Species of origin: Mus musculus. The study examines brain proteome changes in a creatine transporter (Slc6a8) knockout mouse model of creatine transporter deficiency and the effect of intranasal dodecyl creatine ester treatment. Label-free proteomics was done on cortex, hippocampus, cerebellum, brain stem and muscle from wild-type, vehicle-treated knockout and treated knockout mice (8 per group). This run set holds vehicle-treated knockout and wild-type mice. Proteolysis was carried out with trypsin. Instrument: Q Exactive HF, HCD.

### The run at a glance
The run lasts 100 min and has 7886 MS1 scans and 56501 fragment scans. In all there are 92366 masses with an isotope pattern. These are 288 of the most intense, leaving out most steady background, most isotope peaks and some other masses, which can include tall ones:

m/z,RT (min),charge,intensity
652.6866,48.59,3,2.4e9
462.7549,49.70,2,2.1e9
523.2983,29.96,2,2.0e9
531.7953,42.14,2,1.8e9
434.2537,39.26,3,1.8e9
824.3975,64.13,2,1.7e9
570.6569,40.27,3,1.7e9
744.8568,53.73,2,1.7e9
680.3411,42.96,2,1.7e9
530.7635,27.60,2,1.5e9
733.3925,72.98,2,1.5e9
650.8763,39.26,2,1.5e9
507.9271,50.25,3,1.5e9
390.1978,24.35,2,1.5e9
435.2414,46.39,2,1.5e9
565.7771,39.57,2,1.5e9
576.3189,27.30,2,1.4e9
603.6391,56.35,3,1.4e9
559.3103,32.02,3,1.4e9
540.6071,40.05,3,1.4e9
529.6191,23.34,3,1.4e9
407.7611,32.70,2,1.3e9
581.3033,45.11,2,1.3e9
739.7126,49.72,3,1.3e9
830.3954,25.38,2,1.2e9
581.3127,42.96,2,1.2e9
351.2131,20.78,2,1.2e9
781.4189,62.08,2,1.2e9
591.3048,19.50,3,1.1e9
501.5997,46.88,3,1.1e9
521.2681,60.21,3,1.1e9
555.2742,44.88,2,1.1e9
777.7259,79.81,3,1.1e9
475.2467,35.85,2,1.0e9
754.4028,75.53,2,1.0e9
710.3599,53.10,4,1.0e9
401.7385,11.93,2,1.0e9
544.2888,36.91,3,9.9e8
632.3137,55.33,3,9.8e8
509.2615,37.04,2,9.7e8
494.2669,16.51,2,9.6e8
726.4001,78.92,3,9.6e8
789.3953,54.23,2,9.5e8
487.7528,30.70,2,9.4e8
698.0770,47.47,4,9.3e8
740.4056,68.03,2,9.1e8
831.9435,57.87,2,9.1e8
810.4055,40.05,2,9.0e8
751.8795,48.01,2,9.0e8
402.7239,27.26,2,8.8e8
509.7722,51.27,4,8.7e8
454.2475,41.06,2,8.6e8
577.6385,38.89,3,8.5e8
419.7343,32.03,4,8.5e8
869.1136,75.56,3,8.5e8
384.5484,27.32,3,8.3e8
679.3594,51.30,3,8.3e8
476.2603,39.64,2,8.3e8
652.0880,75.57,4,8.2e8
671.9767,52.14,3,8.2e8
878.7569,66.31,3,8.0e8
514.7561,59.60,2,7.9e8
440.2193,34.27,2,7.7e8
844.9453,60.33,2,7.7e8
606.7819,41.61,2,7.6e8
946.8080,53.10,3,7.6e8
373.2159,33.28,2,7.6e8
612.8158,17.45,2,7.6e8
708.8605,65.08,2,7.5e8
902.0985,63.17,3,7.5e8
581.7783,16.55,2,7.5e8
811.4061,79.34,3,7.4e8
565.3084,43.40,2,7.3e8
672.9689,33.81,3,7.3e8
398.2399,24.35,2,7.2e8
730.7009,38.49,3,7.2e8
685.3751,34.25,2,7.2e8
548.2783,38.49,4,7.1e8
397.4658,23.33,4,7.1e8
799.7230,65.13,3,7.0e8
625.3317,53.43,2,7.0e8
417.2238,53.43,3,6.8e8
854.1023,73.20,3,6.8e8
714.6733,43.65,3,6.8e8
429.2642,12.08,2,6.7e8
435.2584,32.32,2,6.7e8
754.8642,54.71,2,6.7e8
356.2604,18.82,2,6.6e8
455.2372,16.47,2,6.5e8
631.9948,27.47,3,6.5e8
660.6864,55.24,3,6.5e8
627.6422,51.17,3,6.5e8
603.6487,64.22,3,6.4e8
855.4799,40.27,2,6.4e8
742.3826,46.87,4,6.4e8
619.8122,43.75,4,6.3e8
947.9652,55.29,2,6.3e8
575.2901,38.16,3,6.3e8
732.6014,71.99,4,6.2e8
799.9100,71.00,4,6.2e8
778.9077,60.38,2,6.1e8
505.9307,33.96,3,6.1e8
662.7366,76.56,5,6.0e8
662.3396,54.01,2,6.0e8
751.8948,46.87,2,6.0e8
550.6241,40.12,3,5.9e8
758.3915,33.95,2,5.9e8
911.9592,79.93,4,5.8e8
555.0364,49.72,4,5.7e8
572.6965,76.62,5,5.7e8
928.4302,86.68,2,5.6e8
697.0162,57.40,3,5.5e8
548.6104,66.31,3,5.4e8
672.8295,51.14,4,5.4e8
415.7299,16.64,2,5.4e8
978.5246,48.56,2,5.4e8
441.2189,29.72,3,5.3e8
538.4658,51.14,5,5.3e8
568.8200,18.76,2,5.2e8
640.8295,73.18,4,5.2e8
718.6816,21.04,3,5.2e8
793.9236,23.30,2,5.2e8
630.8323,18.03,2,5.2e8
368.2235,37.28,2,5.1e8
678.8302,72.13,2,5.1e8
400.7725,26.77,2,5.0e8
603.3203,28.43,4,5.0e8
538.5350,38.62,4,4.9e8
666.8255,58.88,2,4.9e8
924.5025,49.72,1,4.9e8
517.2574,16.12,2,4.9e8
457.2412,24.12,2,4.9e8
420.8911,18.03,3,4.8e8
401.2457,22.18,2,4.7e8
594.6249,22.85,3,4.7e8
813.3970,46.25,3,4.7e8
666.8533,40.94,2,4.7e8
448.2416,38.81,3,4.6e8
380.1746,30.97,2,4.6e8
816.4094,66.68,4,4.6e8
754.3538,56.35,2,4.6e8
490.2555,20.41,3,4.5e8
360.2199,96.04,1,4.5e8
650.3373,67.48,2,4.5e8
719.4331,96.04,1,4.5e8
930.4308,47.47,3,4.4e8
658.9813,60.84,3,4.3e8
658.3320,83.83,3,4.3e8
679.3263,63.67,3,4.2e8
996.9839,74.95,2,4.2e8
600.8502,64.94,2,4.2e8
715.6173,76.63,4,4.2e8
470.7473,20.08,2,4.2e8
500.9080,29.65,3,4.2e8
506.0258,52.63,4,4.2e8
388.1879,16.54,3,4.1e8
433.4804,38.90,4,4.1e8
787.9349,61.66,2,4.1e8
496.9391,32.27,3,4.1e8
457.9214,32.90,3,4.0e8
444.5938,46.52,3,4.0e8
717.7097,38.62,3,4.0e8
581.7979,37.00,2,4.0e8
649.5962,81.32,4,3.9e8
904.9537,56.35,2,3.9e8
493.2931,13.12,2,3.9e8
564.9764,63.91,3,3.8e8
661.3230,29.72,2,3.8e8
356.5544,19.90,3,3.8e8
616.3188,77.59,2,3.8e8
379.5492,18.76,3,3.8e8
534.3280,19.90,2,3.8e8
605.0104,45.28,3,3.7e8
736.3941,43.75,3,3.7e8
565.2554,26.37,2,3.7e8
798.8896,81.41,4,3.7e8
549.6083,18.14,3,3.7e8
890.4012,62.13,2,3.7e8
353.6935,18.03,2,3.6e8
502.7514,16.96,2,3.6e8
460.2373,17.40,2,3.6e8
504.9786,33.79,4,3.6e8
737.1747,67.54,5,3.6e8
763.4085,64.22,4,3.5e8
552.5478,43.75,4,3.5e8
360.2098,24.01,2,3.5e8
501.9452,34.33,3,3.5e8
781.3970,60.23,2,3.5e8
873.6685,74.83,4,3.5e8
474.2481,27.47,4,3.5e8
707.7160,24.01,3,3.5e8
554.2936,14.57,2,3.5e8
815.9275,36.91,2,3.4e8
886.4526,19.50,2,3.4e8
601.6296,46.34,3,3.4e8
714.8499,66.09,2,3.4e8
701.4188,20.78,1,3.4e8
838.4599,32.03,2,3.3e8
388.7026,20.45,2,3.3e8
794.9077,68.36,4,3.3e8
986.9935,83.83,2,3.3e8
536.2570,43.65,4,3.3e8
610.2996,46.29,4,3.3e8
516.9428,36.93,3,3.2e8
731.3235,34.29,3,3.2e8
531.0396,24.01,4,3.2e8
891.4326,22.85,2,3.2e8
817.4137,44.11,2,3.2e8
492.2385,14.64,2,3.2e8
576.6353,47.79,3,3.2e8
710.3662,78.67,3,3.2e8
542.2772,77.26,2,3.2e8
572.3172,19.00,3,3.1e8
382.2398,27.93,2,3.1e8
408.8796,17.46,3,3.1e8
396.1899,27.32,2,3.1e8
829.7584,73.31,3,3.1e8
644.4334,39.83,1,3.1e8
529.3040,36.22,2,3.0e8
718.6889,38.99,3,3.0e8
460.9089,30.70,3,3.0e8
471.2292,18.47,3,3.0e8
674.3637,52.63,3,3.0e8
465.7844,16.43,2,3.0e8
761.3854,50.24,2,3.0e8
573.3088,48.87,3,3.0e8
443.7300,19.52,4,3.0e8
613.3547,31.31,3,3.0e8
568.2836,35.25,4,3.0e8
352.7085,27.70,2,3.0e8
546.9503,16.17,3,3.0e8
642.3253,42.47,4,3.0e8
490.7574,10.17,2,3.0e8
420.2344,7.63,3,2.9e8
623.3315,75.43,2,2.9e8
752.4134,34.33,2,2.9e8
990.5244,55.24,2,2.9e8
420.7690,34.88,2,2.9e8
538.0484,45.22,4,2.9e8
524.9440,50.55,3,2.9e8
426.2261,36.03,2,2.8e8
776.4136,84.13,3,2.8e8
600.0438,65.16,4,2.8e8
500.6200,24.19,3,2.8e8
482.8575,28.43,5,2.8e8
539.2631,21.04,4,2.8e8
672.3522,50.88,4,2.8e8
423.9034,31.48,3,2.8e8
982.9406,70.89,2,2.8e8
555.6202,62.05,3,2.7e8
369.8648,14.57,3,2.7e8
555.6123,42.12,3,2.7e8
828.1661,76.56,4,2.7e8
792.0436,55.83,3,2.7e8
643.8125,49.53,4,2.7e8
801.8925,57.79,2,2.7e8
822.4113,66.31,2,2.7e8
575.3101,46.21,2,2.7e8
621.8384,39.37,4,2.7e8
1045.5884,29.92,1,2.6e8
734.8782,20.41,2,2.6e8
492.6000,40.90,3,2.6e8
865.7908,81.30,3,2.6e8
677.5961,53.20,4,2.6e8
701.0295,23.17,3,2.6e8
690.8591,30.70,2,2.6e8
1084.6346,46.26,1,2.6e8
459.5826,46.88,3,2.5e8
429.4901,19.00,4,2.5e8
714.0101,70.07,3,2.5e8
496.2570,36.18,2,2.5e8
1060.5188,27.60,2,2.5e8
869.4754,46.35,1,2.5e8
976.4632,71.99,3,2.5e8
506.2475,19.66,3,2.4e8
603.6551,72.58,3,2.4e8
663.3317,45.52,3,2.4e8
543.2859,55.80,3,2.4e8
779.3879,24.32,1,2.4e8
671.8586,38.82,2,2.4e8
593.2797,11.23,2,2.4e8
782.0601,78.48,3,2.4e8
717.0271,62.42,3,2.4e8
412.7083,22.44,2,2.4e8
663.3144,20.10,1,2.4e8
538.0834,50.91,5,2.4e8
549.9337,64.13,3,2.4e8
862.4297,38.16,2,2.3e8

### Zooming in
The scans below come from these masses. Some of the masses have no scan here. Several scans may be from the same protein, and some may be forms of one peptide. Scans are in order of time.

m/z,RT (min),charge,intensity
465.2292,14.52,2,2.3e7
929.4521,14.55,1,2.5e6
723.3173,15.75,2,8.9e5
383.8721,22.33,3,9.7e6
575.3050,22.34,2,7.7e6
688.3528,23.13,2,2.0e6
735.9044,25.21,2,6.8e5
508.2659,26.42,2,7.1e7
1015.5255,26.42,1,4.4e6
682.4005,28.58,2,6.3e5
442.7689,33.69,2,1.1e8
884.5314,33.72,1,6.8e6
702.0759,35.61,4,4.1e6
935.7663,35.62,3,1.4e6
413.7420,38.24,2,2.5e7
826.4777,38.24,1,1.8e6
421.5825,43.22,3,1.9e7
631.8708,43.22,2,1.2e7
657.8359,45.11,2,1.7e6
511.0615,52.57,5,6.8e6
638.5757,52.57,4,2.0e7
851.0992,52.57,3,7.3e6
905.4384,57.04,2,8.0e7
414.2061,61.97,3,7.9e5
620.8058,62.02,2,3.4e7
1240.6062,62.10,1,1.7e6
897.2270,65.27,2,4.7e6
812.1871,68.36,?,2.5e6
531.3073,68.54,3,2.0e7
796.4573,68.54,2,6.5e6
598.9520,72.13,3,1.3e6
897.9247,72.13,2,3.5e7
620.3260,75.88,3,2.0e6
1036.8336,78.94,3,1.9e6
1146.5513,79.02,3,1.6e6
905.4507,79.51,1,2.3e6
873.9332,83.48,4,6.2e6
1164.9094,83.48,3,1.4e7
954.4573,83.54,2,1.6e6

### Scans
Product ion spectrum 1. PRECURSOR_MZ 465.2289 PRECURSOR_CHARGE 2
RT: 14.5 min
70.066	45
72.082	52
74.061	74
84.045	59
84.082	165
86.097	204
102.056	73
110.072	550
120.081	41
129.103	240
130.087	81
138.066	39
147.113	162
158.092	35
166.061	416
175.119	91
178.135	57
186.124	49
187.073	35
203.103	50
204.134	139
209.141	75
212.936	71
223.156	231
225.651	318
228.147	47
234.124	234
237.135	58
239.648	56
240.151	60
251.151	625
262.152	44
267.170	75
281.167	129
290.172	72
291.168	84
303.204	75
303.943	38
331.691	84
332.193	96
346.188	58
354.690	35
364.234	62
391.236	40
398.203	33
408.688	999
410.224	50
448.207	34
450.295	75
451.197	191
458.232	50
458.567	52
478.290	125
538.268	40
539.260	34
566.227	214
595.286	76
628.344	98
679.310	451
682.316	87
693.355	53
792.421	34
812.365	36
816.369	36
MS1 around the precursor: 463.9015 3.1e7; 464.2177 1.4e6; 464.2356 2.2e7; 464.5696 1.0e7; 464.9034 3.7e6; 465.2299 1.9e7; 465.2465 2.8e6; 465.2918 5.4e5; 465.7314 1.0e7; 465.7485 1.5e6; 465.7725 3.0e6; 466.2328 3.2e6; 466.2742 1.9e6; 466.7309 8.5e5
Putative peptide: IHLDC(cam)SGK (99%)
Source protein: Myosin-binding protein C, fast-type (Mybpc2, Q5XKE0)
Labelled peaks: Imm-K-NH3 at 84.082; Imm-L/I at 86.097; Imm-H at 110.072; y1-H2O at 129.103; y1-NH3 at 130.087; y1 at 147.113; y2-H2O at 186.124; y2 at 204.134; a2 at 223.156; b2 at 251.151; y3 at 291.168; b3 at 364.234; y7++ at 408.688; y4 at 451.197; y5 at 566.227; y6 at 679.310; y7 at 816.369

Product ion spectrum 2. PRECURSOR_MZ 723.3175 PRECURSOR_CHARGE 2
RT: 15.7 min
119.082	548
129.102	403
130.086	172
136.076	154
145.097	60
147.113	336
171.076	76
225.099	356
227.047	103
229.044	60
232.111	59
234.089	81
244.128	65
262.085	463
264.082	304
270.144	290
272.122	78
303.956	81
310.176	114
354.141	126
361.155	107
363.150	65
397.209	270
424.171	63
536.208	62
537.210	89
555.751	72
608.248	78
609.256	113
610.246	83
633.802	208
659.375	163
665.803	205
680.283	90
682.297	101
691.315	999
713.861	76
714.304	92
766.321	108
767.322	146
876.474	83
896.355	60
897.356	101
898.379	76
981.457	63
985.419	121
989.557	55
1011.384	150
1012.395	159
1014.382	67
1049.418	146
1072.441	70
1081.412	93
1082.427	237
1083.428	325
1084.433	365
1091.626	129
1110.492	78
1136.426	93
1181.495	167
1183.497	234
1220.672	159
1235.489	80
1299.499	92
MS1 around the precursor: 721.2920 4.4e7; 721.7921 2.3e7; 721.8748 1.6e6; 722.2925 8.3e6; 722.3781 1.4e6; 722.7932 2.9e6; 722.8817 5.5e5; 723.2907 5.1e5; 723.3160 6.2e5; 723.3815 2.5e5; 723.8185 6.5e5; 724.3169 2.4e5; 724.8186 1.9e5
Putative peptide: DGVEM(ox)TREDSYK (90%)
Source protein: Myosin-binding protein C, fast-type (Mybpc2, Q5XKE0)
Labelled peaks: y1-H2O at 129.102; y1-NH3 at 130.086; Imm-Y at 136.076; y1 at 147.113; a3 at 244.128; b3 at 272.122; y2 at 310.176; y3 at 397.209; y11-CH4SO++ at 633.802; y11++ at 665.803; parent-CH4SO++ at 691.315; parent-H2O++ at 714.304; b9-CH4SO at 985.419; b9 at 1049.418; b11 at 1299.499

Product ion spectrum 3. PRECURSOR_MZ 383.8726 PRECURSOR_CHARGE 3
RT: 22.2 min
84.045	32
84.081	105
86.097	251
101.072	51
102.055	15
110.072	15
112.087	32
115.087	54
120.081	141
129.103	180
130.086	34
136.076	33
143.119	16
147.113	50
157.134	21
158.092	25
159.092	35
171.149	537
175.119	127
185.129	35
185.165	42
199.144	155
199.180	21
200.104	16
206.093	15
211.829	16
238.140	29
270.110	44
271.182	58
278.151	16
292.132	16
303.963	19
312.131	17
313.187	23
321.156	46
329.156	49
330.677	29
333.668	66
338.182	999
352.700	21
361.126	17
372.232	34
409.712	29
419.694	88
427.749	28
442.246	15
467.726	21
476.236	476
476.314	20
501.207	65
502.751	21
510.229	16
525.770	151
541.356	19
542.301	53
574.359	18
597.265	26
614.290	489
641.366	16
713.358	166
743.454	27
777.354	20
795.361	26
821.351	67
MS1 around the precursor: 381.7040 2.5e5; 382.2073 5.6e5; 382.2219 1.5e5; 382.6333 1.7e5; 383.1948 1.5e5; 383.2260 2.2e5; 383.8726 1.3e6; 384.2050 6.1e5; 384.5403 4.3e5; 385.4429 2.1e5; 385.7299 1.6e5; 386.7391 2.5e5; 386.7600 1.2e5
Putative peptide: VVLGDRGDYR (99%)
Source protein: Myosin-binding protein C, fast-type (Mybpc2, Q5XKE0)
Labelled peaks: Imm-L/I at 86.097; Imm-R-NH3 at 112.087; Imm-Y at 136.076; y1-NH3 at 158.092; a2 at 171.149; y1 at 175.119; b2 at 199.144; y2-NH3 at 321.156; internal-GDR at 329.156; y5++ at 333.668; y2 at 338.182; y7++ at 419.694; y8-NH3++ at 467.726; y8++ at 476.236; y4 at 510.229; y9++ at 525.770; y7-NH3 at 821.351

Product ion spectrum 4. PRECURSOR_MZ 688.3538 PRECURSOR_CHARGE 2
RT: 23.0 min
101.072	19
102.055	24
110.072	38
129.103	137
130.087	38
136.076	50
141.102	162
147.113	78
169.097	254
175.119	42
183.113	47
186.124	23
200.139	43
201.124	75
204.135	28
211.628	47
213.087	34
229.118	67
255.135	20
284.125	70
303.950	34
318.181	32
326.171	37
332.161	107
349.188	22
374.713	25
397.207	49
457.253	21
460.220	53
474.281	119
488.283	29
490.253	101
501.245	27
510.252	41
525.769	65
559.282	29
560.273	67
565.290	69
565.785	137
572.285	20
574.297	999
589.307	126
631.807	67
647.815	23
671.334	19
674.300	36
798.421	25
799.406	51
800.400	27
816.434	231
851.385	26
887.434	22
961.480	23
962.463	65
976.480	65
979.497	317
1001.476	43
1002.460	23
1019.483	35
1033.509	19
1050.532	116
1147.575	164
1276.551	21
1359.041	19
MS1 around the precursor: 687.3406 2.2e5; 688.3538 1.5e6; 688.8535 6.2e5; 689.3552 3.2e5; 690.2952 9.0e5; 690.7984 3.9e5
Putative peptide: LDPAYQVDRGNK (98%)
Source protein: Myosin-binding protein C, fast-type (Mybpc2, Q5XKE0)
Labelled peaks: Imm-Q at 101.072; y1-H2O at 129.103; y1-NH3 at 130.087; Imm-Y at 136.076; internal-PA-CO at 141.102; y1 at 147.113; internal-PA at 169.097; a2 at 201.124; internal-DP at 213.087; b2 at 229.118; internal-DPA at 284.125; y3 at 318.181; b3 at 326.171; internal-PAY at 332.161; b4 at 397.207; y4-NH3 at 457.253; internal-PAYQ at 460.220; y4 at 474.281; y8++ at 490.253; y9++ at 525.769; b5 at 560.273; y10-H2O++ at 565.290; y10-NH3++ at 565.785; y5-NH3 at 572.285; y10++ at 574.297; y5 at 589.307; y11++ at 631.807; y7-H2O at 798.421; y7-NH3 at 799.406; y7 at 816.434; y8-H2O at 961.480; y8-NH3 at 962.463; y8 at 979.497; y9-NH3 at 1033.509; y9 at 1050.532; y10 at 1147.575

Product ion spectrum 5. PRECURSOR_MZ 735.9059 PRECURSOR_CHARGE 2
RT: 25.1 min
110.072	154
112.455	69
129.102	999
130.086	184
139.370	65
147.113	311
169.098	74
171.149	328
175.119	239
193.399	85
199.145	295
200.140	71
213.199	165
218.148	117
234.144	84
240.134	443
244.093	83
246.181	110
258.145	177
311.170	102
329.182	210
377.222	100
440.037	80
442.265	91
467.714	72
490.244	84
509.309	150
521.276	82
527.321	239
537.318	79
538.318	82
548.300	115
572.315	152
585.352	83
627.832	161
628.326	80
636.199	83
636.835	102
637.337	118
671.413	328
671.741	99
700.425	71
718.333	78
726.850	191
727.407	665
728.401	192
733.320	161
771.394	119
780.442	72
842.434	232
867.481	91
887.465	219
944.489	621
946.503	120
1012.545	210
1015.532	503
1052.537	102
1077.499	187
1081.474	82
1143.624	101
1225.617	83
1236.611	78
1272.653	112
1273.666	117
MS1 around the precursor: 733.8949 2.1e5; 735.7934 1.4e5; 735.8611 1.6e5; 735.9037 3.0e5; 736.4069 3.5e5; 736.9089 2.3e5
Putative peptide: VVEKAGPAENVMVK (99%)
Source protein: Myosin-binding protein C, fast-type (Mybpc2, Q5XKE0)
Labelled peaks: y1-H2O at 129.102; y1-NH3 at 130.086; y1 at 147.113; a2 at 171.149; b2 at 199.145; y2 at 246.181; internal-EKA-H2O at 311.170; internal-EKA at 329.182; y3 at 377.222; b5-H2O at 509.309; b5 at 527.321; y11++ at 572.315; y12-H2O++ at 627.832; y12-NH3++ at 628.326; y12++ at 636.835; y12++ isotope at 637.337; y8 at 887.465; y9 at 944.489; y10 at 1015.532; y11 at 1143.624; b12 at 1225.617; y12 at 1272.653; y12 isotope at 1273.666

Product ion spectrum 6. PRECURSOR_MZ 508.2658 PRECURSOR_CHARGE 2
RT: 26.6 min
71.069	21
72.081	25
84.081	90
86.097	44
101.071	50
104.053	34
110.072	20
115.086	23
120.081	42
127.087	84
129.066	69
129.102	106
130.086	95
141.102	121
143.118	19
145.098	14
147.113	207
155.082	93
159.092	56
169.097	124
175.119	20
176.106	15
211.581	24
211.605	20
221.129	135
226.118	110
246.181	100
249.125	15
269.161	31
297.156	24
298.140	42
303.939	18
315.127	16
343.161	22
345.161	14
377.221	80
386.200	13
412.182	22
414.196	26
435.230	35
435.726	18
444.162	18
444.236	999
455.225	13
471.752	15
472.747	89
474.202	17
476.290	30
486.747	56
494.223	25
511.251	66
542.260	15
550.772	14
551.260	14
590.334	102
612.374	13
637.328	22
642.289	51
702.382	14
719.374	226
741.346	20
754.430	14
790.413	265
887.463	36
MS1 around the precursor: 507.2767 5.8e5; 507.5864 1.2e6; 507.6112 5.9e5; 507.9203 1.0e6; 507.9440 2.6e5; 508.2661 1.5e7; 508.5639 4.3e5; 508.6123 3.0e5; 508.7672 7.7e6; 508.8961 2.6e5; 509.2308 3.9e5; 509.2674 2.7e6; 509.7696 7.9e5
Compared with scan 5, the neutral mass is about 455.28 Da lighter. Recurring here: scan 5's y1, y2, y3 and y8.
Putative peptide: AGPAENVMVK (99%)
Source protein: Myosin-binding protein C, fast-type (Mybpc2, Q5XKE0)
Labelled peaks: Imm-V at 72.081; Imm-K-NH3 at 84.081; a2 at 101.071; Imm-M at 104.053; internal-GP-CO at 127.087; b2 at 129.066; y1-H2O at 129.102; y1-NH3 at 130.086; internal-PA-CO at 141.102; y1 at 147.113; internal-GP at 155.082; internal-PA at 169.097; b3 at 226.118; y2 at 246.181; a4 at 269.161; b4 at 297.156; internal-PAE at 298.140; internal-AEN at 315.127; internal-ENV at 343.161; internal-NVM at 345.161; y3 at 377.221; internal-PAEN at 412.182; internal-AENV at 414.196; y8-H2O++ at 435.230; y8-NH3++ at 435.726; y8++ at 444.236; y9++ at 472.747; internal-ENVM at 474.202; y4 at 476.290; internal-PAENV at 511.251; y5 at 590.334; internal-PAENVM at 642.289; y6 at 719.374; y7 at 790.413; y8 at 887.463

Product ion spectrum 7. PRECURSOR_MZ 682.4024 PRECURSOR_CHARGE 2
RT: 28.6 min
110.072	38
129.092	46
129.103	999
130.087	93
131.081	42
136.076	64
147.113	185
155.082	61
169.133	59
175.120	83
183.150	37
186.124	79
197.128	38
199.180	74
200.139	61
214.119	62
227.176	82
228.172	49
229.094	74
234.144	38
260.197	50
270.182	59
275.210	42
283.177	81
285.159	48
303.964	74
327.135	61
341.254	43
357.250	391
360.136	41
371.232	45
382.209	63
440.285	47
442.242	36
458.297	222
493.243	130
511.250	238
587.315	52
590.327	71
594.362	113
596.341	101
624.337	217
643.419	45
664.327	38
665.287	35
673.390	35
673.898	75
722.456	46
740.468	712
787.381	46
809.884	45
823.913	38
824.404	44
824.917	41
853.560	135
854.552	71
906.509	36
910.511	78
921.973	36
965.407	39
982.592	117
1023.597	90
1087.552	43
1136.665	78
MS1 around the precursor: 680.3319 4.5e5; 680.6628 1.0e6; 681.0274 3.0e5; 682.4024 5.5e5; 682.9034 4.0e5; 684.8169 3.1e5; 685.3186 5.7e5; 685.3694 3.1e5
Putative peptide: VN(-nh3)GKELPGKPTIK (45%)
Source protein: Myosin-binding protein C, fast-type (Mybpc2, Q5XKE0), if the peptide is right
Labelled peaks: y1-H2O at 129.103; y1-NH3 at 130.087; y1 at 147.113; y2 at 260.197; internal-PGK at 283.177; internal-KEL at 371.232; b4 at 382.209; y4-H2O at 440.285; y4 at 458.297; b5-H2O at 493.243; b5 at 511.250; internal-PGKPTI at 594.362; a6 at 596.341; b6 at 624.337; y6 at 643.419; parent-H2O++ at 673.390; parent-NH3++ at 673.898; y7-H2O at 722.456; y7 at 740.468; y8 at 853.560; b9 at 906.509; y9 at 982.592

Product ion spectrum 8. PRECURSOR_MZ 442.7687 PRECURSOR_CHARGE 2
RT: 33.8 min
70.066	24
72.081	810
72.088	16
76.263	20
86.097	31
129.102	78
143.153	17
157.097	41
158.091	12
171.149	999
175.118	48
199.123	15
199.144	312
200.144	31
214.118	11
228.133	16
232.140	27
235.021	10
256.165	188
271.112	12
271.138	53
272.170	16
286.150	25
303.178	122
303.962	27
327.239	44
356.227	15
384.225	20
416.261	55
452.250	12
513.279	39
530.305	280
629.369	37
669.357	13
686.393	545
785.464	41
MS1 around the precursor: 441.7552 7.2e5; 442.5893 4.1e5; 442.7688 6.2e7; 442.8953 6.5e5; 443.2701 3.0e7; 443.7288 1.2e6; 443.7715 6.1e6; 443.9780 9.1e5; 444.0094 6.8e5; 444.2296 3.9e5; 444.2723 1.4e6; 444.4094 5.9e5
Putative peptide: VVGVNIAGR (99%)
Source protein: Myosin-binding protein C, fast-type (Mybpc2, Q5XKE0)
Labelled peaks: Imm-V at 72.081; Imm-L/I at 86.097; internal-VG-CO at 129.102; internal-VG at 157.097; y1-NH3 at 158.091; a2 at 171.149; y1 at 175.118; b2 at 199.144; internal-VN at 214.118; internal-NI at 228.133; y2 at 232.140; b3 at 256.165; internal-GVN at 271.138; y3-NH3 at 286.150; y3 at 303.178; internal-GVNI at 384.225; y4 at 416.261; b5-NH3 at 452.250; y5-NH3 at 513.279; y5 at 530.305; y6 at 629.369; y7 at 686.393; y8 at 785.464

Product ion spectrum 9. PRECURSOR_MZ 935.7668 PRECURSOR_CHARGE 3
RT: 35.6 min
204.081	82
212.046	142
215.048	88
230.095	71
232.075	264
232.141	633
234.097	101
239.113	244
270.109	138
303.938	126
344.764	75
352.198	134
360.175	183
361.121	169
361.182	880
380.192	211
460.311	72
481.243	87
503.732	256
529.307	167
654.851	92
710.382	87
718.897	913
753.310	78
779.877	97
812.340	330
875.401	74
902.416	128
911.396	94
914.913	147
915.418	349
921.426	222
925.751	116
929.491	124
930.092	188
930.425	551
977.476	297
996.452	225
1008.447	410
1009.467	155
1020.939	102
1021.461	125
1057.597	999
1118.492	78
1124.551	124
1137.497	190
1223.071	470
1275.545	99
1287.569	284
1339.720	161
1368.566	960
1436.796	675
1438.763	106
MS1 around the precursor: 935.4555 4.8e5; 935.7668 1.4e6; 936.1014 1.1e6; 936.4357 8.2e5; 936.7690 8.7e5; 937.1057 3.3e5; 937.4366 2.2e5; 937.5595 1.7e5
Putative peptide: THIEQRPDC(cam)SSFVIESAERSDEGR (90%)
Source protein: Myosin-binding protein C, fast-type (Mybpc2, Q5XKE0)
Labelled peaks: y4-NH3++ at 230.095; y2 at 232.141; b2 at 239.113; b3 at 352.198; y6++ at 360.175; y3 at 361.182; internal-HIE at 380.192; b4 at 481.243; y9++ at 503.732; y16++ at 914.913; parent-NH3+++ at 930.092; parent-NH3+++ isotope at 930.425; b8 at 977.476; y18++ at 1020.939; y10-NH3 at 1118.492; b9 at 1137.497; b21++ at 1223.071; b22++ at 1287.569

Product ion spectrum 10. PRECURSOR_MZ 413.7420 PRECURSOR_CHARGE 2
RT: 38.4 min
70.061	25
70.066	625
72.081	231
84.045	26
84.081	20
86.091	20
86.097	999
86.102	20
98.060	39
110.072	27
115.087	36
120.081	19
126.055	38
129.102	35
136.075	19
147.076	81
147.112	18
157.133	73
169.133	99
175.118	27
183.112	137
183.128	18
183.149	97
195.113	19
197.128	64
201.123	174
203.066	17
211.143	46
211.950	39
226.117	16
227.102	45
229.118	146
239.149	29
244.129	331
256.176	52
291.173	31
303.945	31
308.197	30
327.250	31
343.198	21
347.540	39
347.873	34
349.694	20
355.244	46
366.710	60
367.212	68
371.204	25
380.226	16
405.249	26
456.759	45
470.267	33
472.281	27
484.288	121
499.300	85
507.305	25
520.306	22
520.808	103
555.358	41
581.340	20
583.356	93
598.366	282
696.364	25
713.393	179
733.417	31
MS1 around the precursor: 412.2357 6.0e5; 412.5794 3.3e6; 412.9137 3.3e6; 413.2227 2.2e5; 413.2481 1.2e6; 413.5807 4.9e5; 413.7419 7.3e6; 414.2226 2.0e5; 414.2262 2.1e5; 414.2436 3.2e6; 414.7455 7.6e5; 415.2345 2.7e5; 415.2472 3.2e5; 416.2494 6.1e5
Putative peptide: LDVRVPQ (99%)
Source protein: Myosin-binding protein C, fast-type (Mybpc2, Q5XKE0)
Labelled peaks: Imm-P at 70.066; Imm-V at 72.081; Imm-Q-NH3 at 84.045; Imm-L/I at 86.097; y1 at 147.076; internal-VP-CO at 169.133; internal-VP at 197.128; a2 at 201.123; y2-H2O at 226.117; y2-NH3 at 227.102; b2 at 229.118; y2 at 244.129; internal-VR at 256.176; y5-NH3++ at 291.173; y3 at 343.198; internal-VRV at 355.244; internal-DVR at 371.204; b4 at 484.288; y4 at 499.300; a5 at 555.358; y5-NH3 at 581.340; b5 at 583.356; y5 at 598.366; y6-NH3 at 696.364; y6 at 713.393

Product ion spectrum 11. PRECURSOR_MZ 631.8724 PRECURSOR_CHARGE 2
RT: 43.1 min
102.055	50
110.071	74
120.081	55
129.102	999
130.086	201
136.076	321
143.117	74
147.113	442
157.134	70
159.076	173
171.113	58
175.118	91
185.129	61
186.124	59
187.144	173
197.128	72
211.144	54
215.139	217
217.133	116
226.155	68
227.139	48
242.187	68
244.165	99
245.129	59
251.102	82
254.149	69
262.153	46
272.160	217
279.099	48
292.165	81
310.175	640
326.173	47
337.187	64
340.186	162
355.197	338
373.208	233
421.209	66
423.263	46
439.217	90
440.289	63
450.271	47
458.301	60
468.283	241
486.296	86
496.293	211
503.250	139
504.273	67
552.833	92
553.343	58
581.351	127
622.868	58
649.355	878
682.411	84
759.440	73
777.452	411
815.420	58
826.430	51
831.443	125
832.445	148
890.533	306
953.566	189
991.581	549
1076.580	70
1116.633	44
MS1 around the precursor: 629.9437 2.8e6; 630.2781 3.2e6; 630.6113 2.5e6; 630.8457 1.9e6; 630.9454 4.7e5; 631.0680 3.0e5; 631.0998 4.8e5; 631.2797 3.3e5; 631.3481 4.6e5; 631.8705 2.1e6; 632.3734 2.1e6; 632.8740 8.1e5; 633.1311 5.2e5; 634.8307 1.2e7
Putative peptide: TGITLKPLEYK (99%)
Source protein: Myosin-binding protein C, fast-type (Mybpc2, Q5XKE0)
Labelled peaks: Imm-E at 102.055; y1-H2O at 129.102; y1-NH3 at 130.086; Imm-Y at 136.076; internal-GI-CO at 143.117; y1 at 147.113; b2 at 159.076; internal-GI at 171.113; internal-IT-CO at 187.144; internal-IT-H2O at 197.128; internal-PL at 211.144; internal-IT at 215.139; internal-KP at 226.155; internal-LK at 242.187; a3 at 244.165; b3-H2O at 254.149; b3 at 272.160; y2-H2O at 292.165; y2 at 310.175; internal-PLE at 340.186; b4-H2O at 355.197; b4 at 373.208; y3-H2O at 421.209; y3 at 439.217; internal-TLKP at 440.289; b5-H2O at 468.283; b5 at 486.296; y8++ at 496.293; internal-PLEY at 503.250; y9++ at 552.833; y10++ at 581.351; parent-H2O++ at 622.868; y5 at 649.355; y6-H2O at 759.440; y6 at 777.452; y7 at 890.533; b9 at 953.566; y8 at 991.581; b10 at 1116.633

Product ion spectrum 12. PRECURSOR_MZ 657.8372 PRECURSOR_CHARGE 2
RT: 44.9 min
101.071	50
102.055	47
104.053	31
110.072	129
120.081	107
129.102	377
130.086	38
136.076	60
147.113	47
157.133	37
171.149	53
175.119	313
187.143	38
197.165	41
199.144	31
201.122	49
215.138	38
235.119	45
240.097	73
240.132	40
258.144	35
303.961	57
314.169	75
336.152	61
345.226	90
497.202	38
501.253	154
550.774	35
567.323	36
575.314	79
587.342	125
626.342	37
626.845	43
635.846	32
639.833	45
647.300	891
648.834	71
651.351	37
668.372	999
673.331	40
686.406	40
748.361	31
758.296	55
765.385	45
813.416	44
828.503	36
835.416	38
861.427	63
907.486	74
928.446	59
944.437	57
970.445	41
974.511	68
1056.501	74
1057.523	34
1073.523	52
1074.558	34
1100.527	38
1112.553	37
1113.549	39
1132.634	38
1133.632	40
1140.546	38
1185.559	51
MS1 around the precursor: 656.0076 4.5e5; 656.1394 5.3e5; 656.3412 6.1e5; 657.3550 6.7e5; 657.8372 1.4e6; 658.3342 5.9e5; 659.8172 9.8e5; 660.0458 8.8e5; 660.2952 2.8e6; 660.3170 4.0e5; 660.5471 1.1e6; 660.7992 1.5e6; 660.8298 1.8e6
Putative peptide: unknown

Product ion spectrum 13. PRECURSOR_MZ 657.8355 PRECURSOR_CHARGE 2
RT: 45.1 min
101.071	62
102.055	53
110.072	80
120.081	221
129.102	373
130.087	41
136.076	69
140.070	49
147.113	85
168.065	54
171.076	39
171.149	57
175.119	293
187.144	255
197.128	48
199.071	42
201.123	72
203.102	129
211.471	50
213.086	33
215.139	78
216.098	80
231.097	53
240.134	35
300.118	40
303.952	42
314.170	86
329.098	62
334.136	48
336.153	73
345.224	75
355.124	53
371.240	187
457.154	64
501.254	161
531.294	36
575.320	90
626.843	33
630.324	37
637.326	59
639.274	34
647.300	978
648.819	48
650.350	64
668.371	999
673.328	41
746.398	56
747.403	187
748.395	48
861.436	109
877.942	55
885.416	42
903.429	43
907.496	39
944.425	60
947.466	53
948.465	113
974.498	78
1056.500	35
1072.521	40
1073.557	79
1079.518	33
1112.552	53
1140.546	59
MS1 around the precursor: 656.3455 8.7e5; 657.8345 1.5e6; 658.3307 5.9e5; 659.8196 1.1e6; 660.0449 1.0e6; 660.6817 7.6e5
Putative peptide: no peptide assigned

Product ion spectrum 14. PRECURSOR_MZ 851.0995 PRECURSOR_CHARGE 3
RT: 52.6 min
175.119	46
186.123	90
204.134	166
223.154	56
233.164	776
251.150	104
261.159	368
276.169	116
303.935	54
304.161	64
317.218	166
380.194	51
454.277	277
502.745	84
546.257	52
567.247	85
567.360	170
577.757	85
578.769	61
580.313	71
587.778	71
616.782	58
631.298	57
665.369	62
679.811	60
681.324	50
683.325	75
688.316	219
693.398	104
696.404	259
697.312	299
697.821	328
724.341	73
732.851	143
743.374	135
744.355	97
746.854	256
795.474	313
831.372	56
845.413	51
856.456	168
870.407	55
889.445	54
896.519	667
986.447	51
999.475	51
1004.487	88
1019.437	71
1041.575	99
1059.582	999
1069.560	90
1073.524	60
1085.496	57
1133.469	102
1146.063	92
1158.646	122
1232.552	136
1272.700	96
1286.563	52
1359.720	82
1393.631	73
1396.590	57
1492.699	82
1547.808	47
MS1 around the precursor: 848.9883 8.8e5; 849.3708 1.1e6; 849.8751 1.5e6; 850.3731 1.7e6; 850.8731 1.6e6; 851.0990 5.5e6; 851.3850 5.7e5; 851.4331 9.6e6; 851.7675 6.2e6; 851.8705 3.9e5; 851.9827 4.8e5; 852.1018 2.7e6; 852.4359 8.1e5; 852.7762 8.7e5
Putative peptide: FIFKESHDSTSNVYTVELHIGK (99%)
Source protein: Myosin-binding protein C, fast-type (Mybpc2, Q5XKE0)
Labelled peaks: y2-H2O at 186.123; y2 at 204.134; internal-LH-CO at 223.154; a2 at 233.164; internal-LH at 251.150; b2 at 261.159; internal-FK at 276.169; y3 at 317.218; internal-ELH at 380.194; y4 at 454.277; b8++ at 502.745; b9++ at 546.257; y5 at 567.360; b10-H2O++ at 587.778; b11-H2O++ at 631.298; b5 at 665.369; b12-H2O++ at 688.316; y6 at 696.404; b12++ at 697.312; b13++ at 746.854; y7 at 795.474; parent-NH3+++ at 845.413; b15-NH3++ at 870.407; b7 at 889.445; y8 at 896.519; y18-H2O++ at 999.475; b8 at 1004.487; y9-H2O at 1041.575; y9 at 1059.582; y20++ at 1146.063; y10 at 1158.646; y11 at 1272.700; y12 at 1359.720; b12 at 1393.631; b13 at 1492.699; y14 at 1547.808

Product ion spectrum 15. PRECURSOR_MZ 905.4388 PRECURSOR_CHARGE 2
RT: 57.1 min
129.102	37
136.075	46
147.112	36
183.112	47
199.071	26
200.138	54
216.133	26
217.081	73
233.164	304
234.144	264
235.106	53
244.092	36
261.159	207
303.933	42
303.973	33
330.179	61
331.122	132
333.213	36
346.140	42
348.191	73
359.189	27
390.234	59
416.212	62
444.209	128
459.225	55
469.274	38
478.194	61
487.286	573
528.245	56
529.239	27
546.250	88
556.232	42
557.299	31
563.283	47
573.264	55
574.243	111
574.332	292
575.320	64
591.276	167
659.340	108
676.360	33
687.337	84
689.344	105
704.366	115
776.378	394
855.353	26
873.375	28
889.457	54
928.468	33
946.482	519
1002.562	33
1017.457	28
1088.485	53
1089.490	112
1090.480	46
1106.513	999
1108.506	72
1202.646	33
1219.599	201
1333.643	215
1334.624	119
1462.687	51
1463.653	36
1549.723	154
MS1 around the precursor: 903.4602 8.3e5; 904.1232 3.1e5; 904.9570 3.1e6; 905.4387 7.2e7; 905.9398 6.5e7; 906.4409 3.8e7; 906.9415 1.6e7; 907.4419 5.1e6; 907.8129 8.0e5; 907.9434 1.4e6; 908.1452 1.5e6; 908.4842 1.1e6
Putative peptide: IFSENIC(cam)GLSDSPGVSK (99%)
Source protein: Myosin-binding protein C, fast-type (Mybpc2, Q5XKE0)
Labelled peaks: y1-H2O at 129.102; y1 at 147.112; internal-SE-H2O at 199.071; y2-H2O at 216.133; internal-SE at 217.081; a2 at 233.164; y2 at 234.144; internal-FS at 235.106; internal-EN at 244.092; b2 at 261.159; b3-H2O at 330.179; internal-SEN at 331.122; y3 at 333.213; b3 at 348.191; y4 at 390.234; internal-SENI at 444.209; b4-H2O at 459.225; y5-H2O at 469.274; internal-FSEN at 478.194; y5 at 487.286; y6-NH3 at 557.299; a5 at 563.283; b5-H2O at 573.264; b5-NH3 at 574.243; b5 at 591.276; b6-NH3 at 687.337; y7 at 689.344; b6 at 704.366; y8 at 776.378; y9 at 889.457; y10-H2O at 928.468; y10 at 946.482; b9-NH3 at 1017.457; y11-NH3 at 1089.490; y11 at 1106.513; y12 at 1219.599; y13 at 1333.643; y14 at 1462.687; y15 at 1549.723

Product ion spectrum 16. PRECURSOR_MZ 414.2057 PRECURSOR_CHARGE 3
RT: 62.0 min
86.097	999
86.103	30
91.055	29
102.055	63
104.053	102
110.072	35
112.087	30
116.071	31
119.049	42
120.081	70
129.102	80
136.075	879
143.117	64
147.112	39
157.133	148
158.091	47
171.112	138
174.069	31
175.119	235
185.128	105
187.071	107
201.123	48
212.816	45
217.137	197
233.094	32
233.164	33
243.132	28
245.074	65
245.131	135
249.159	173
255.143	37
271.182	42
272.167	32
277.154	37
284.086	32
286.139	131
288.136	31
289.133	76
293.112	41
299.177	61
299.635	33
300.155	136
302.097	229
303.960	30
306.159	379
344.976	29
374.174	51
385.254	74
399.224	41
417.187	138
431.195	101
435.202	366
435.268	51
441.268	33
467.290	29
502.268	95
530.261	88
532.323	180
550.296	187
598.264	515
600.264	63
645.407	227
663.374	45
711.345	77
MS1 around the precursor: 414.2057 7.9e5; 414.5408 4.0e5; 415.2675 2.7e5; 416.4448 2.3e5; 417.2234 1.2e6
Putative peptide: MIEGVLYEMR (99%)
Source protein: Myosin-binding protein C, fast-type (Mybpc2, Q5XKE0)
Labelled peaks: Imm-L/I at 86.097; Imm-E at 102.055; Imm-M at 104.053; Imm-R-NH3 at 112.087; Imm-Y at 136.075; y1-NH3 at 158.091; y1 at 175.119; internal-EG at 187.071; a2 at 217.137; internal-IE at 243.132; b2 at 245.131; internal-LY-CO at 249.159; internal-LY at 277.154; internal-EGV at 286.139; y2-NH3 at 289.133; internal-YE at 293.112; y4++ at 299.635; internal-IEG at 300.155; y2 at 306.159; b3 at 374.174; internal-IEGV at 399.224; y3-H2O at 417.187; b4 at 431.195; y3 at 435.202; a5 at 502.268; b5 at 530.261; y4 at 598.264; y5 at 711.345

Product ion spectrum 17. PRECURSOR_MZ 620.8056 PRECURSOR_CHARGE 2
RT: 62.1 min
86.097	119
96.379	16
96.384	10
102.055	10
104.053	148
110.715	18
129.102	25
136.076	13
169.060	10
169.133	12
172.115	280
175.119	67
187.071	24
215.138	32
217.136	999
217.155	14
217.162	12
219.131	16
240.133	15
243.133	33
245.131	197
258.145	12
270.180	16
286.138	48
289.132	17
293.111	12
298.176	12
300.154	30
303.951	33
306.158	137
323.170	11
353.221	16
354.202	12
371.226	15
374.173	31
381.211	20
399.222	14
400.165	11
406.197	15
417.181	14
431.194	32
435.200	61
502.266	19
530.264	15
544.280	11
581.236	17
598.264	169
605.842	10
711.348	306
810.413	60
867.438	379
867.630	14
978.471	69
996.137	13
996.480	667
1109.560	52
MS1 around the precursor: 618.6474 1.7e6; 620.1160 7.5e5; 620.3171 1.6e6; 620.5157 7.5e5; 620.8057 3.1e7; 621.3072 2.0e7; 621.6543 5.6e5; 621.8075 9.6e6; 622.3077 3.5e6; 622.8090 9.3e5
Same neutral mass as scan 16, in a different charge state and at about the same time. The peaks in common include scan 16's b3, b4, b5, y1, y2, y3, y4 and y5.
Putative peptide: MIEGVLYEMR (99%)
Source protein: Myosin-binding protein C, fast-type (Mybpc2, Q5XKE0)
Labelled peaks: Imm-L/I at 86.097; Imm-E at 102.055; Imm-M at 104.053; Imm-Y at 136.076; internal-EG-H2O at 169.060; y1 at 175.119; internal-EG at 187.071; internal-IE-CO at 215.138; a2 at 217.136; internal-IE at 243.133; b2 at 245.131; internal-GVL at 270.180; internal-EGV at 286.138; y2-NH3 at 289.132; internal-YE at 293.111; internal-IEG at 300.154; y2 at 306.158; b3 at 374.173; internal-IEGV at 399.222; internal-LYE at 406.197; b4 at 431.194; y3 at 435.200; a5 at 502.266; b5 at 530.264; y4-NH3 at 581.236; y4 at 598.264; y5 at 711.348; y6 at 810.413; y7 at 867.438; y8-H2O at 978.471; y8 at 996.480; y9 at 1109.560

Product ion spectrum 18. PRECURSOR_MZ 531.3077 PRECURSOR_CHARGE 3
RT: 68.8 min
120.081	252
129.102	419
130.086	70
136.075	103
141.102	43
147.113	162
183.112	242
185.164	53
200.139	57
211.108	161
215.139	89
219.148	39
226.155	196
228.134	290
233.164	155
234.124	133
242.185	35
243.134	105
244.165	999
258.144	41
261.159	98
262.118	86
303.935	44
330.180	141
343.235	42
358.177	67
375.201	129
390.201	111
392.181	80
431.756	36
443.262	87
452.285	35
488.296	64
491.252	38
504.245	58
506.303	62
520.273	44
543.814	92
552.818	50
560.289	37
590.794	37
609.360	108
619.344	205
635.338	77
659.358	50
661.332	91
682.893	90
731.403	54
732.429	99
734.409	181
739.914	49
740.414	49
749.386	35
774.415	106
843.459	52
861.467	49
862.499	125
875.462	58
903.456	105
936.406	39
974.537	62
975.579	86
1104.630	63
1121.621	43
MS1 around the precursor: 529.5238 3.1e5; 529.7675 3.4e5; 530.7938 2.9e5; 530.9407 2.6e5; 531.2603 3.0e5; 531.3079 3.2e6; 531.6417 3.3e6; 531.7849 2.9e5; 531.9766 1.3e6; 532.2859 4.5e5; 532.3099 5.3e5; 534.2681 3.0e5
Putative peptide: LNFLEIKVEYVPK (99%)
Source protein: Myosin-binding protein C, fast-type (Mybpc2, Q5XKE0)
Labelled peaks: Imm-F at 120.081; y1-H2O at 129.102; y1-NH3 at 130.086; Imm-Y at 136.075; y1 at 147.113; a2 at 200.139; b2-NH3 at 211.108; internal-LE-CO at 215.139; y2-H2O at 226.155; b2 at 228.134; internal-FL-CO at 233.164; internal-NF-CO at 234.124; internal-IK at 242.185; internal-LE at 243.134; y2 at 244.165; internal-FL at 261.159; internal-NF at 262.118; y3 at 343.235; b3-NH3 at 358.177; b3 at 375.201; internal-FLE at 390.201; internal-VEY at 392.181; y7++ at 431.756; internal-VEYV at 491.252; internal-NFLE at 504.245; y4 at 506.303; internal-KVEY at 520.273; b9++ at 543.814; y9++ at 552.818; y10++ at 609.360; y5 at 635.338; y11++ at 682.893; y12-NH3++ at 731.403; y6 at 734.409; y12++ at 739.914; y12++ isotope at 740.414; y7 at 862.499; y8 at 975.579; y9 at 1104.630

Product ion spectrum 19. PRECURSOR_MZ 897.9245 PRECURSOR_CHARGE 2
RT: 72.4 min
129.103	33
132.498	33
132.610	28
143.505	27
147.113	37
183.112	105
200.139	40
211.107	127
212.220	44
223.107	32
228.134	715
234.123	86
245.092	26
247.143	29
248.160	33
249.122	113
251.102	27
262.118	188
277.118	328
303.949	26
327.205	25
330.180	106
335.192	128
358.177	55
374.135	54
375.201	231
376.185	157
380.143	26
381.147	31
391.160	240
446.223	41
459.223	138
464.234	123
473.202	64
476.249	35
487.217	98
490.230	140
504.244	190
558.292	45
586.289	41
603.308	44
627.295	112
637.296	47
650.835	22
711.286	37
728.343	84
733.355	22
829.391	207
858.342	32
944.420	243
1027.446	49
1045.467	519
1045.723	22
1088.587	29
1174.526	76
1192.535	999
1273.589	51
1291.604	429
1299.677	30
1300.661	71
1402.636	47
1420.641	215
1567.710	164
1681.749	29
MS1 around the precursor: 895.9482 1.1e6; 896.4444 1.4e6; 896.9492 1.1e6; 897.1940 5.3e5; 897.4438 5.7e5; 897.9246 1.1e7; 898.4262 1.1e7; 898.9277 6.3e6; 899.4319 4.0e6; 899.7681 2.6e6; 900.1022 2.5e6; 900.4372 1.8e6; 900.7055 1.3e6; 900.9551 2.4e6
Putative peptide: INFEVFTDTTYESTK (99%)
Source protein: Myosin-binding protein C, fast-type (Mybpc2, Q5XKE0)
Labelled peaks: y1-H2O at 129.103; y1 at 147.113; a2 at 200.139; b2-NH3 at 211.107; b2 at 228.134; internal-NF-CO at 234.123; internal-VF at 247.143; y2 at 248.160; internal-FT at 249.122; internal-NF at 262.118; internal-FE at 277.118; y3 at 335.192; b3-NH3 at 358.177; b3 at 375.201; internal-FEV at 376.185; internal-YES at 380.143; internal-NFE at 391.160; y4-H2O at 446.223; y4 at 464.234; a4 at 476.249; b4-NH3 at 487.217; internal-NFEV at 490.230; b4 at 504.244; b5-NH3 at 586.289; b5 at 603.308; y5 at 627.295; y11-H2O++ at 637.296; y6 at 728.343; b6-NH3 at 733.355; y7 at 829.391; y8 at 944.420; y9-H2O at 1027.446; y9 at 1045.467; y10-H2O at 1174.526; y10 at 1192.535; y11-H2O at 1273.589; y11 at 1291.604; y12-H2O at 1402.636; y12 at 1420.641; y13 at 1567.710; y14 at 1681.749

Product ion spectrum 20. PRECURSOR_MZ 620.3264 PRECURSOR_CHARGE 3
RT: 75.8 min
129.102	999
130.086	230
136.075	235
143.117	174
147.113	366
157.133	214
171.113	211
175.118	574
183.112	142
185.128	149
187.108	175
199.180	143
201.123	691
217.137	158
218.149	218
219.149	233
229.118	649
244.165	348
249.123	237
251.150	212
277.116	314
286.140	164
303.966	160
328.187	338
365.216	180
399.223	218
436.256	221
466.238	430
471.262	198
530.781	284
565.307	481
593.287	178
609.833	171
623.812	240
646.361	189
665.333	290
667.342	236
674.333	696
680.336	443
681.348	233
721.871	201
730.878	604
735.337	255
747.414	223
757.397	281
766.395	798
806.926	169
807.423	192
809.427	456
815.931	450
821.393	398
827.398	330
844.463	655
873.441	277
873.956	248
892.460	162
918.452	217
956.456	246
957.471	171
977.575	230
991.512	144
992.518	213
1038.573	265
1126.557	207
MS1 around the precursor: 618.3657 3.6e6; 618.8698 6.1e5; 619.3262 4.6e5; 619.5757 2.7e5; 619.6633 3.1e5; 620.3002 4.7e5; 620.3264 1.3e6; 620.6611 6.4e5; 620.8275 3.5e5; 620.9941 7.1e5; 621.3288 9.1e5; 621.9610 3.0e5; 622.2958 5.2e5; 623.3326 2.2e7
Putative peptide: LDVAITGEPPPTATWLR plus a sodium ion in place of a proton (+21.982 Da), site not determined (90%)
Source protein: Myosin-binding protein C, fast-type (Mybpc2, Q5XKE0)
Labelled peaks: internal-VA-CO at 143.117; internal-AI-CO at 157.133; internal-VA at 171.113; y1 at 175.118; internal-AI at 185.128; a2 at 201.123; b2 at 229.118; internal-DVA at 286.140; b3 at 328.187; b4 at 399.223; y8++ at 471.262; y11++ at 623.812; y5 at 646.361; y12-H2O++ at 665.333; y12++ at 674.333; y13-H2O++ at 721.871; y13++ at 730.878; y6 at 747.414; y14-H2O++ at 757.397; y14++ at 766.395; y15-H2O++ at 806.926; y15-NH3++ at 807.423; y15++ at 815.931; b8 at 821.393; y7 at 844.463; y16++ at 873.441; b9 at 918.452; y9 at 1038.573

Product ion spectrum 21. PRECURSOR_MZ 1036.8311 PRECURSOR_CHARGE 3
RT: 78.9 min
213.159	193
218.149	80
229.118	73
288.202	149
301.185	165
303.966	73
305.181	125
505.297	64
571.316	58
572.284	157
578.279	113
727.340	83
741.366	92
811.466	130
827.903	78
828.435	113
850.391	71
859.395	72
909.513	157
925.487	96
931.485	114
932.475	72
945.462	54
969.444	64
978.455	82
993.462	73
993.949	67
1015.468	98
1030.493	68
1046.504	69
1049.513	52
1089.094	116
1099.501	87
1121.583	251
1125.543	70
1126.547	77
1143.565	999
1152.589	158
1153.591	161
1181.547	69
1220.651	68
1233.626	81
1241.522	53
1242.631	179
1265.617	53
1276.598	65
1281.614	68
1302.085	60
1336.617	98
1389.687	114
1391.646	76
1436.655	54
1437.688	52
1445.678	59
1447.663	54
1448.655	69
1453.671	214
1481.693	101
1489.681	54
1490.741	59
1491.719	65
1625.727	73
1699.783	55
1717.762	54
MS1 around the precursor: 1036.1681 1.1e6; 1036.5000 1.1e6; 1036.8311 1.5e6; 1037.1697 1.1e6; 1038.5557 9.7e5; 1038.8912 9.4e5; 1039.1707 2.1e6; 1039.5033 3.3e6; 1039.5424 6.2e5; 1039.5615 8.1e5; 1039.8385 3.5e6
Putative peptide: none found

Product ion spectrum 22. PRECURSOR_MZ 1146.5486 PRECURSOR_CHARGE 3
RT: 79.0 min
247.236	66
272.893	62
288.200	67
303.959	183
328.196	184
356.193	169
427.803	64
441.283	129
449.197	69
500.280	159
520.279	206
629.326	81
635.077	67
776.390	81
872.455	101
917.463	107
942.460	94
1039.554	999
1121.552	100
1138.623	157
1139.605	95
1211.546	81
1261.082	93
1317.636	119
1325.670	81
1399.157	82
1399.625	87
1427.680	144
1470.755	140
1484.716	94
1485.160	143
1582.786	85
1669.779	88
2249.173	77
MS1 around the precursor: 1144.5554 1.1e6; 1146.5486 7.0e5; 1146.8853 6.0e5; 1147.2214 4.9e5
Putative peptide: unidentified

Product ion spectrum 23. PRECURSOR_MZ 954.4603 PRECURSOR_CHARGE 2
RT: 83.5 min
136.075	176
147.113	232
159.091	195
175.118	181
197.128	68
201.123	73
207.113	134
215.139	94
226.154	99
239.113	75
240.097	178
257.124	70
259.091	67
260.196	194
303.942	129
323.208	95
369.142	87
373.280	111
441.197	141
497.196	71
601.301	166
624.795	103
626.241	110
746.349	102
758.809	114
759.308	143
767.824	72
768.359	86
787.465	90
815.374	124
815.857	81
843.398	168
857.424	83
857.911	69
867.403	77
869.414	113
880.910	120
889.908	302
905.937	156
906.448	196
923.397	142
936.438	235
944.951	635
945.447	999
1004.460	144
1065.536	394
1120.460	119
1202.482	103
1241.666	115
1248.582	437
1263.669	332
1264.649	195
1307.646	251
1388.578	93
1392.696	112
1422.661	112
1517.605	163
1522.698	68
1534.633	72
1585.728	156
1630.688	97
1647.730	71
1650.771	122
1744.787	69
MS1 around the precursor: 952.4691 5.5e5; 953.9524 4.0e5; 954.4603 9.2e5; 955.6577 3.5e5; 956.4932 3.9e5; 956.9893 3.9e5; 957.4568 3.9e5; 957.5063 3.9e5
Putative peptide: PPKYDGGQPVTGYLMER (90%)
Source protein: Myosin-binding protein C, fast-type (Mybpc2, Q5XKE0)
Labelled peaks: Imm-Y at 136.075; y1 at 175.118; b3 at 323.208; b5 at 601.301; y6 at 768.359; b8 at 843.398; y15++ at 857.424; b16++ at 867.403; y7 at 869.414; y16++ at 905.937; parent-H2O++ at 945.447; y9 at 1065.536; y12 at 1307.646; y13 at 1422.661; y14 at 1585.728

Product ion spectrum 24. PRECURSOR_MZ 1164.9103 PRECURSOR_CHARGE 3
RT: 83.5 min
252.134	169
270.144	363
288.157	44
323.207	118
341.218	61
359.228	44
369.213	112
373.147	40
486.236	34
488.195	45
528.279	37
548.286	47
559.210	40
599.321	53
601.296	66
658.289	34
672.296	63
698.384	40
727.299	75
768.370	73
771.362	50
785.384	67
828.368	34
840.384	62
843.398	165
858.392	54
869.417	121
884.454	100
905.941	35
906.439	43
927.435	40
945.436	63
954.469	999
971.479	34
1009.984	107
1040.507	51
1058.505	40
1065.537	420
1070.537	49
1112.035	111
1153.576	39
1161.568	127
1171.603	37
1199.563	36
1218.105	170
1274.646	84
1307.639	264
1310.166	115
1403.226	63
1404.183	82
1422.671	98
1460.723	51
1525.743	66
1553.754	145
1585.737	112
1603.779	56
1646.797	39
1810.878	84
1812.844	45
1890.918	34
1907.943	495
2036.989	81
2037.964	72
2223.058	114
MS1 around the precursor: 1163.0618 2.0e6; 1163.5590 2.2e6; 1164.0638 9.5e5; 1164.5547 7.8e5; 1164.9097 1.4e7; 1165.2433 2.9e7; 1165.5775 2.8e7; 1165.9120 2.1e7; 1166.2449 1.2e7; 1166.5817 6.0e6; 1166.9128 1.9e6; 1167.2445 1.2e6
Against scan 23, the neutral mass is about 1584.80 Da heavier. Shared peaks include that scan's y6, y7, y9, y12, y13, y14 and y16++.
Putative peptide: VTSVGEDWAILVWEPPKYDGGQPVTGYLMER (99%)
Source protein: Myosin-binding protein C, fast-type (Mybpc2, Q5XKE0)
Labelled peaks: b3-H2O at 270.144; b3 at 288.157; internal-PPK at 323.207; b4-H2O at 369.213; internal-DWAI at 486.236; internal-LVWE at 528.279; y4 at 548.286; internal-PPKYD at 601.296; y6 at 768.370; y7 at 869.417; y16++ at 905.941; y16++ isotope at 906.439; b9-H2O at 927.435; b9 at 945.436; y17++ at 954.469; y18-H2O++ at 1009.984; b10-H2O at 1040.507; b10 at 1058.505; y9 at 1065.537; y19++ at 1112.035; b11-H2O at 1153.576; y20++ at 1161.568; b11 at 1171.603; y21++ at 1218.105; y22++ at 1274.646; y12 at 1307.639; y23++ at 1310.166; y24++ at 1403.226; y13 at 1422.671; y25++ at 1460.723; y27++ at 1553.754; y14 at 1585.737; y29++ at 1646.797; y16 at 1810.878; y17-NH3 at 1890.918; y17 at 1907.943; y18 at 2036.989; y19 at 2223.058

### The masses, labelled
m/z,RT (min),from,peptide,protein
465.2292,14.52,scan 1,IHLDC(cam)SGK,Mybpc2
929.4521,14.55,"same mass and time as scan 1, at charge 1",IHLDC(cam)SGK,Mybpc2
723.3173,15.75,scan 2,DGVEM(ox)TREDSYK,Mybpc2
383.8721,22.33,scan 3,VVLGDRGDYR,Mybpc2
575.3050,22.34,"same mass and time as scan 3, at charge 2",VVLGDRGDYR,Mybpc2
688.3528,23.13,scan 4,LDPAYQVDRGNK,Mybpc2
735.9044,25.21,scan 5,VVEKAGPAENVMVK,Mybpc2
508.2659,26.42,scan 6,AGPAENVMVK,Mybpc2
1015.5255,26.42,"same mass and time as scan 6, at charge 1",AGPAENVMVK,Mybpc2
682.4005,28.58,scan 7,VN(-nh3)GKELPGKPTIK (only a guess),"Mybpc2, if the peptide is right"
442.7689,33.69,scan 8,VVGVNIAGR,Mybpc2
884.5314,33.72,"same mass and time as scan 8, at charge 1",VVGVNIAGR,Mybpc2
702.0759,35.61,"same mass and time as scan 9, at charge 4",THIEQRPDC(cam)SSFVIESAERSDEGR,Mybpc2
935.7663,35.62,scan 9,THIEQRPDC(cam)SSFVIESAERSDEGR,Mybpc2
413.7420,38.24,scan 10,LDVRVPQ,Mybpc2
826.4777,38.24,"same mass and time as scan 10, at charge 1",LDVRVPQ,Mybpc2
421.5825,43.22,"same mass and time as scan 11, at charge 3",TGITLKPLEYK,Mybpc2
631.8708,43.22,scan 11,TGITLKPLEYK,Mybpc2
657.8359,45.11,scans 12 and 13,no label,-
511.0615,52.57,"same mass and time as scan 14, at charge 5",FIFKESHDSTSNVYTVELHIGK,Mybpc2
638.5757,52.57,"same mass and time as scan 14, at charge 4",FIFKESHDSTSNVYTVELHIGK,Mybpc2
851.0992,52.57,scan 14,FIFKESHDSTSNVYTVELHIGK,Mybpc2
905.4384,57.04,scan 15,IFSENIC(cam)GLSDSPGVSK,Mybpc2
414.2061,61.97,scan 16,MIEGVLYEMR,Mybpc2
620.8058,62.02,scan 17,MIEGVLYEMR,Mybpc2
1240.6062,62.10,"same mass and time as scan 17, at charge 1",MIEGVLYEMR,Mybpc2
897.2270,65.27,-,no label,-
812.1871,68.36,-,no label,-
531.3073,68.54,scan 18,LNFLEIKVEYVPK,Mybpc2
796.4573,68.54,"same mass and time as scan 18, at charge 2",LNFLEIKVEYVPK,Mybpc2
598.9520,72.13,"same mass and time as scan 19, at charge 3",INFEVFTDTTYESTK,Mybpc2
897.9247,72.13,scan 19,INFEVFTDTTYESTK,Mybpc2
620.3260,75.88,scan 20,LDVAITGEPPPTATWLR with a sodium ion in place of a proton (+21.982 Da) (unlocalised),Mybpc2
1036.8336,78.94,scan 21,no label,-
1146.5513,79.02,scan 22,no label,-
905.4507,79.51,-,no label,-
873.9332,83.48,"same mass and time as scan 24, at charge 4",VTSVGEDWAILVWEPPKYDGGQPVTGYLMER,Mybpc2
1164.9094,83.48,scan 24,VTSVGEDWAILVWEPPKYDGGQPVTGYLMER,Mybpc2
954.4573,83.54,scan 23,PPKYDGGQPVTGYLMER,Mybpc2

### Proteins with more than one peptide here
- Scans 1, 2, 3, 4, 5, 6, 8, 9, 10, 11, 14, 15, 16, 17, 18, 19, 20, 23 and 24: 18 peptides of Myosin-binding protein C, fast-type (Mybpc2, Q5XKE0). These scans cover residues 100-131, 257-268, 376-387, 518-530, 536-543, 559-575, 587-610, 642-672, 683-707, 806-814, 924-937, 1001-1017, 1025-1035 and 1130-1136 of its 1136 residues. Scan 7 may belong here too.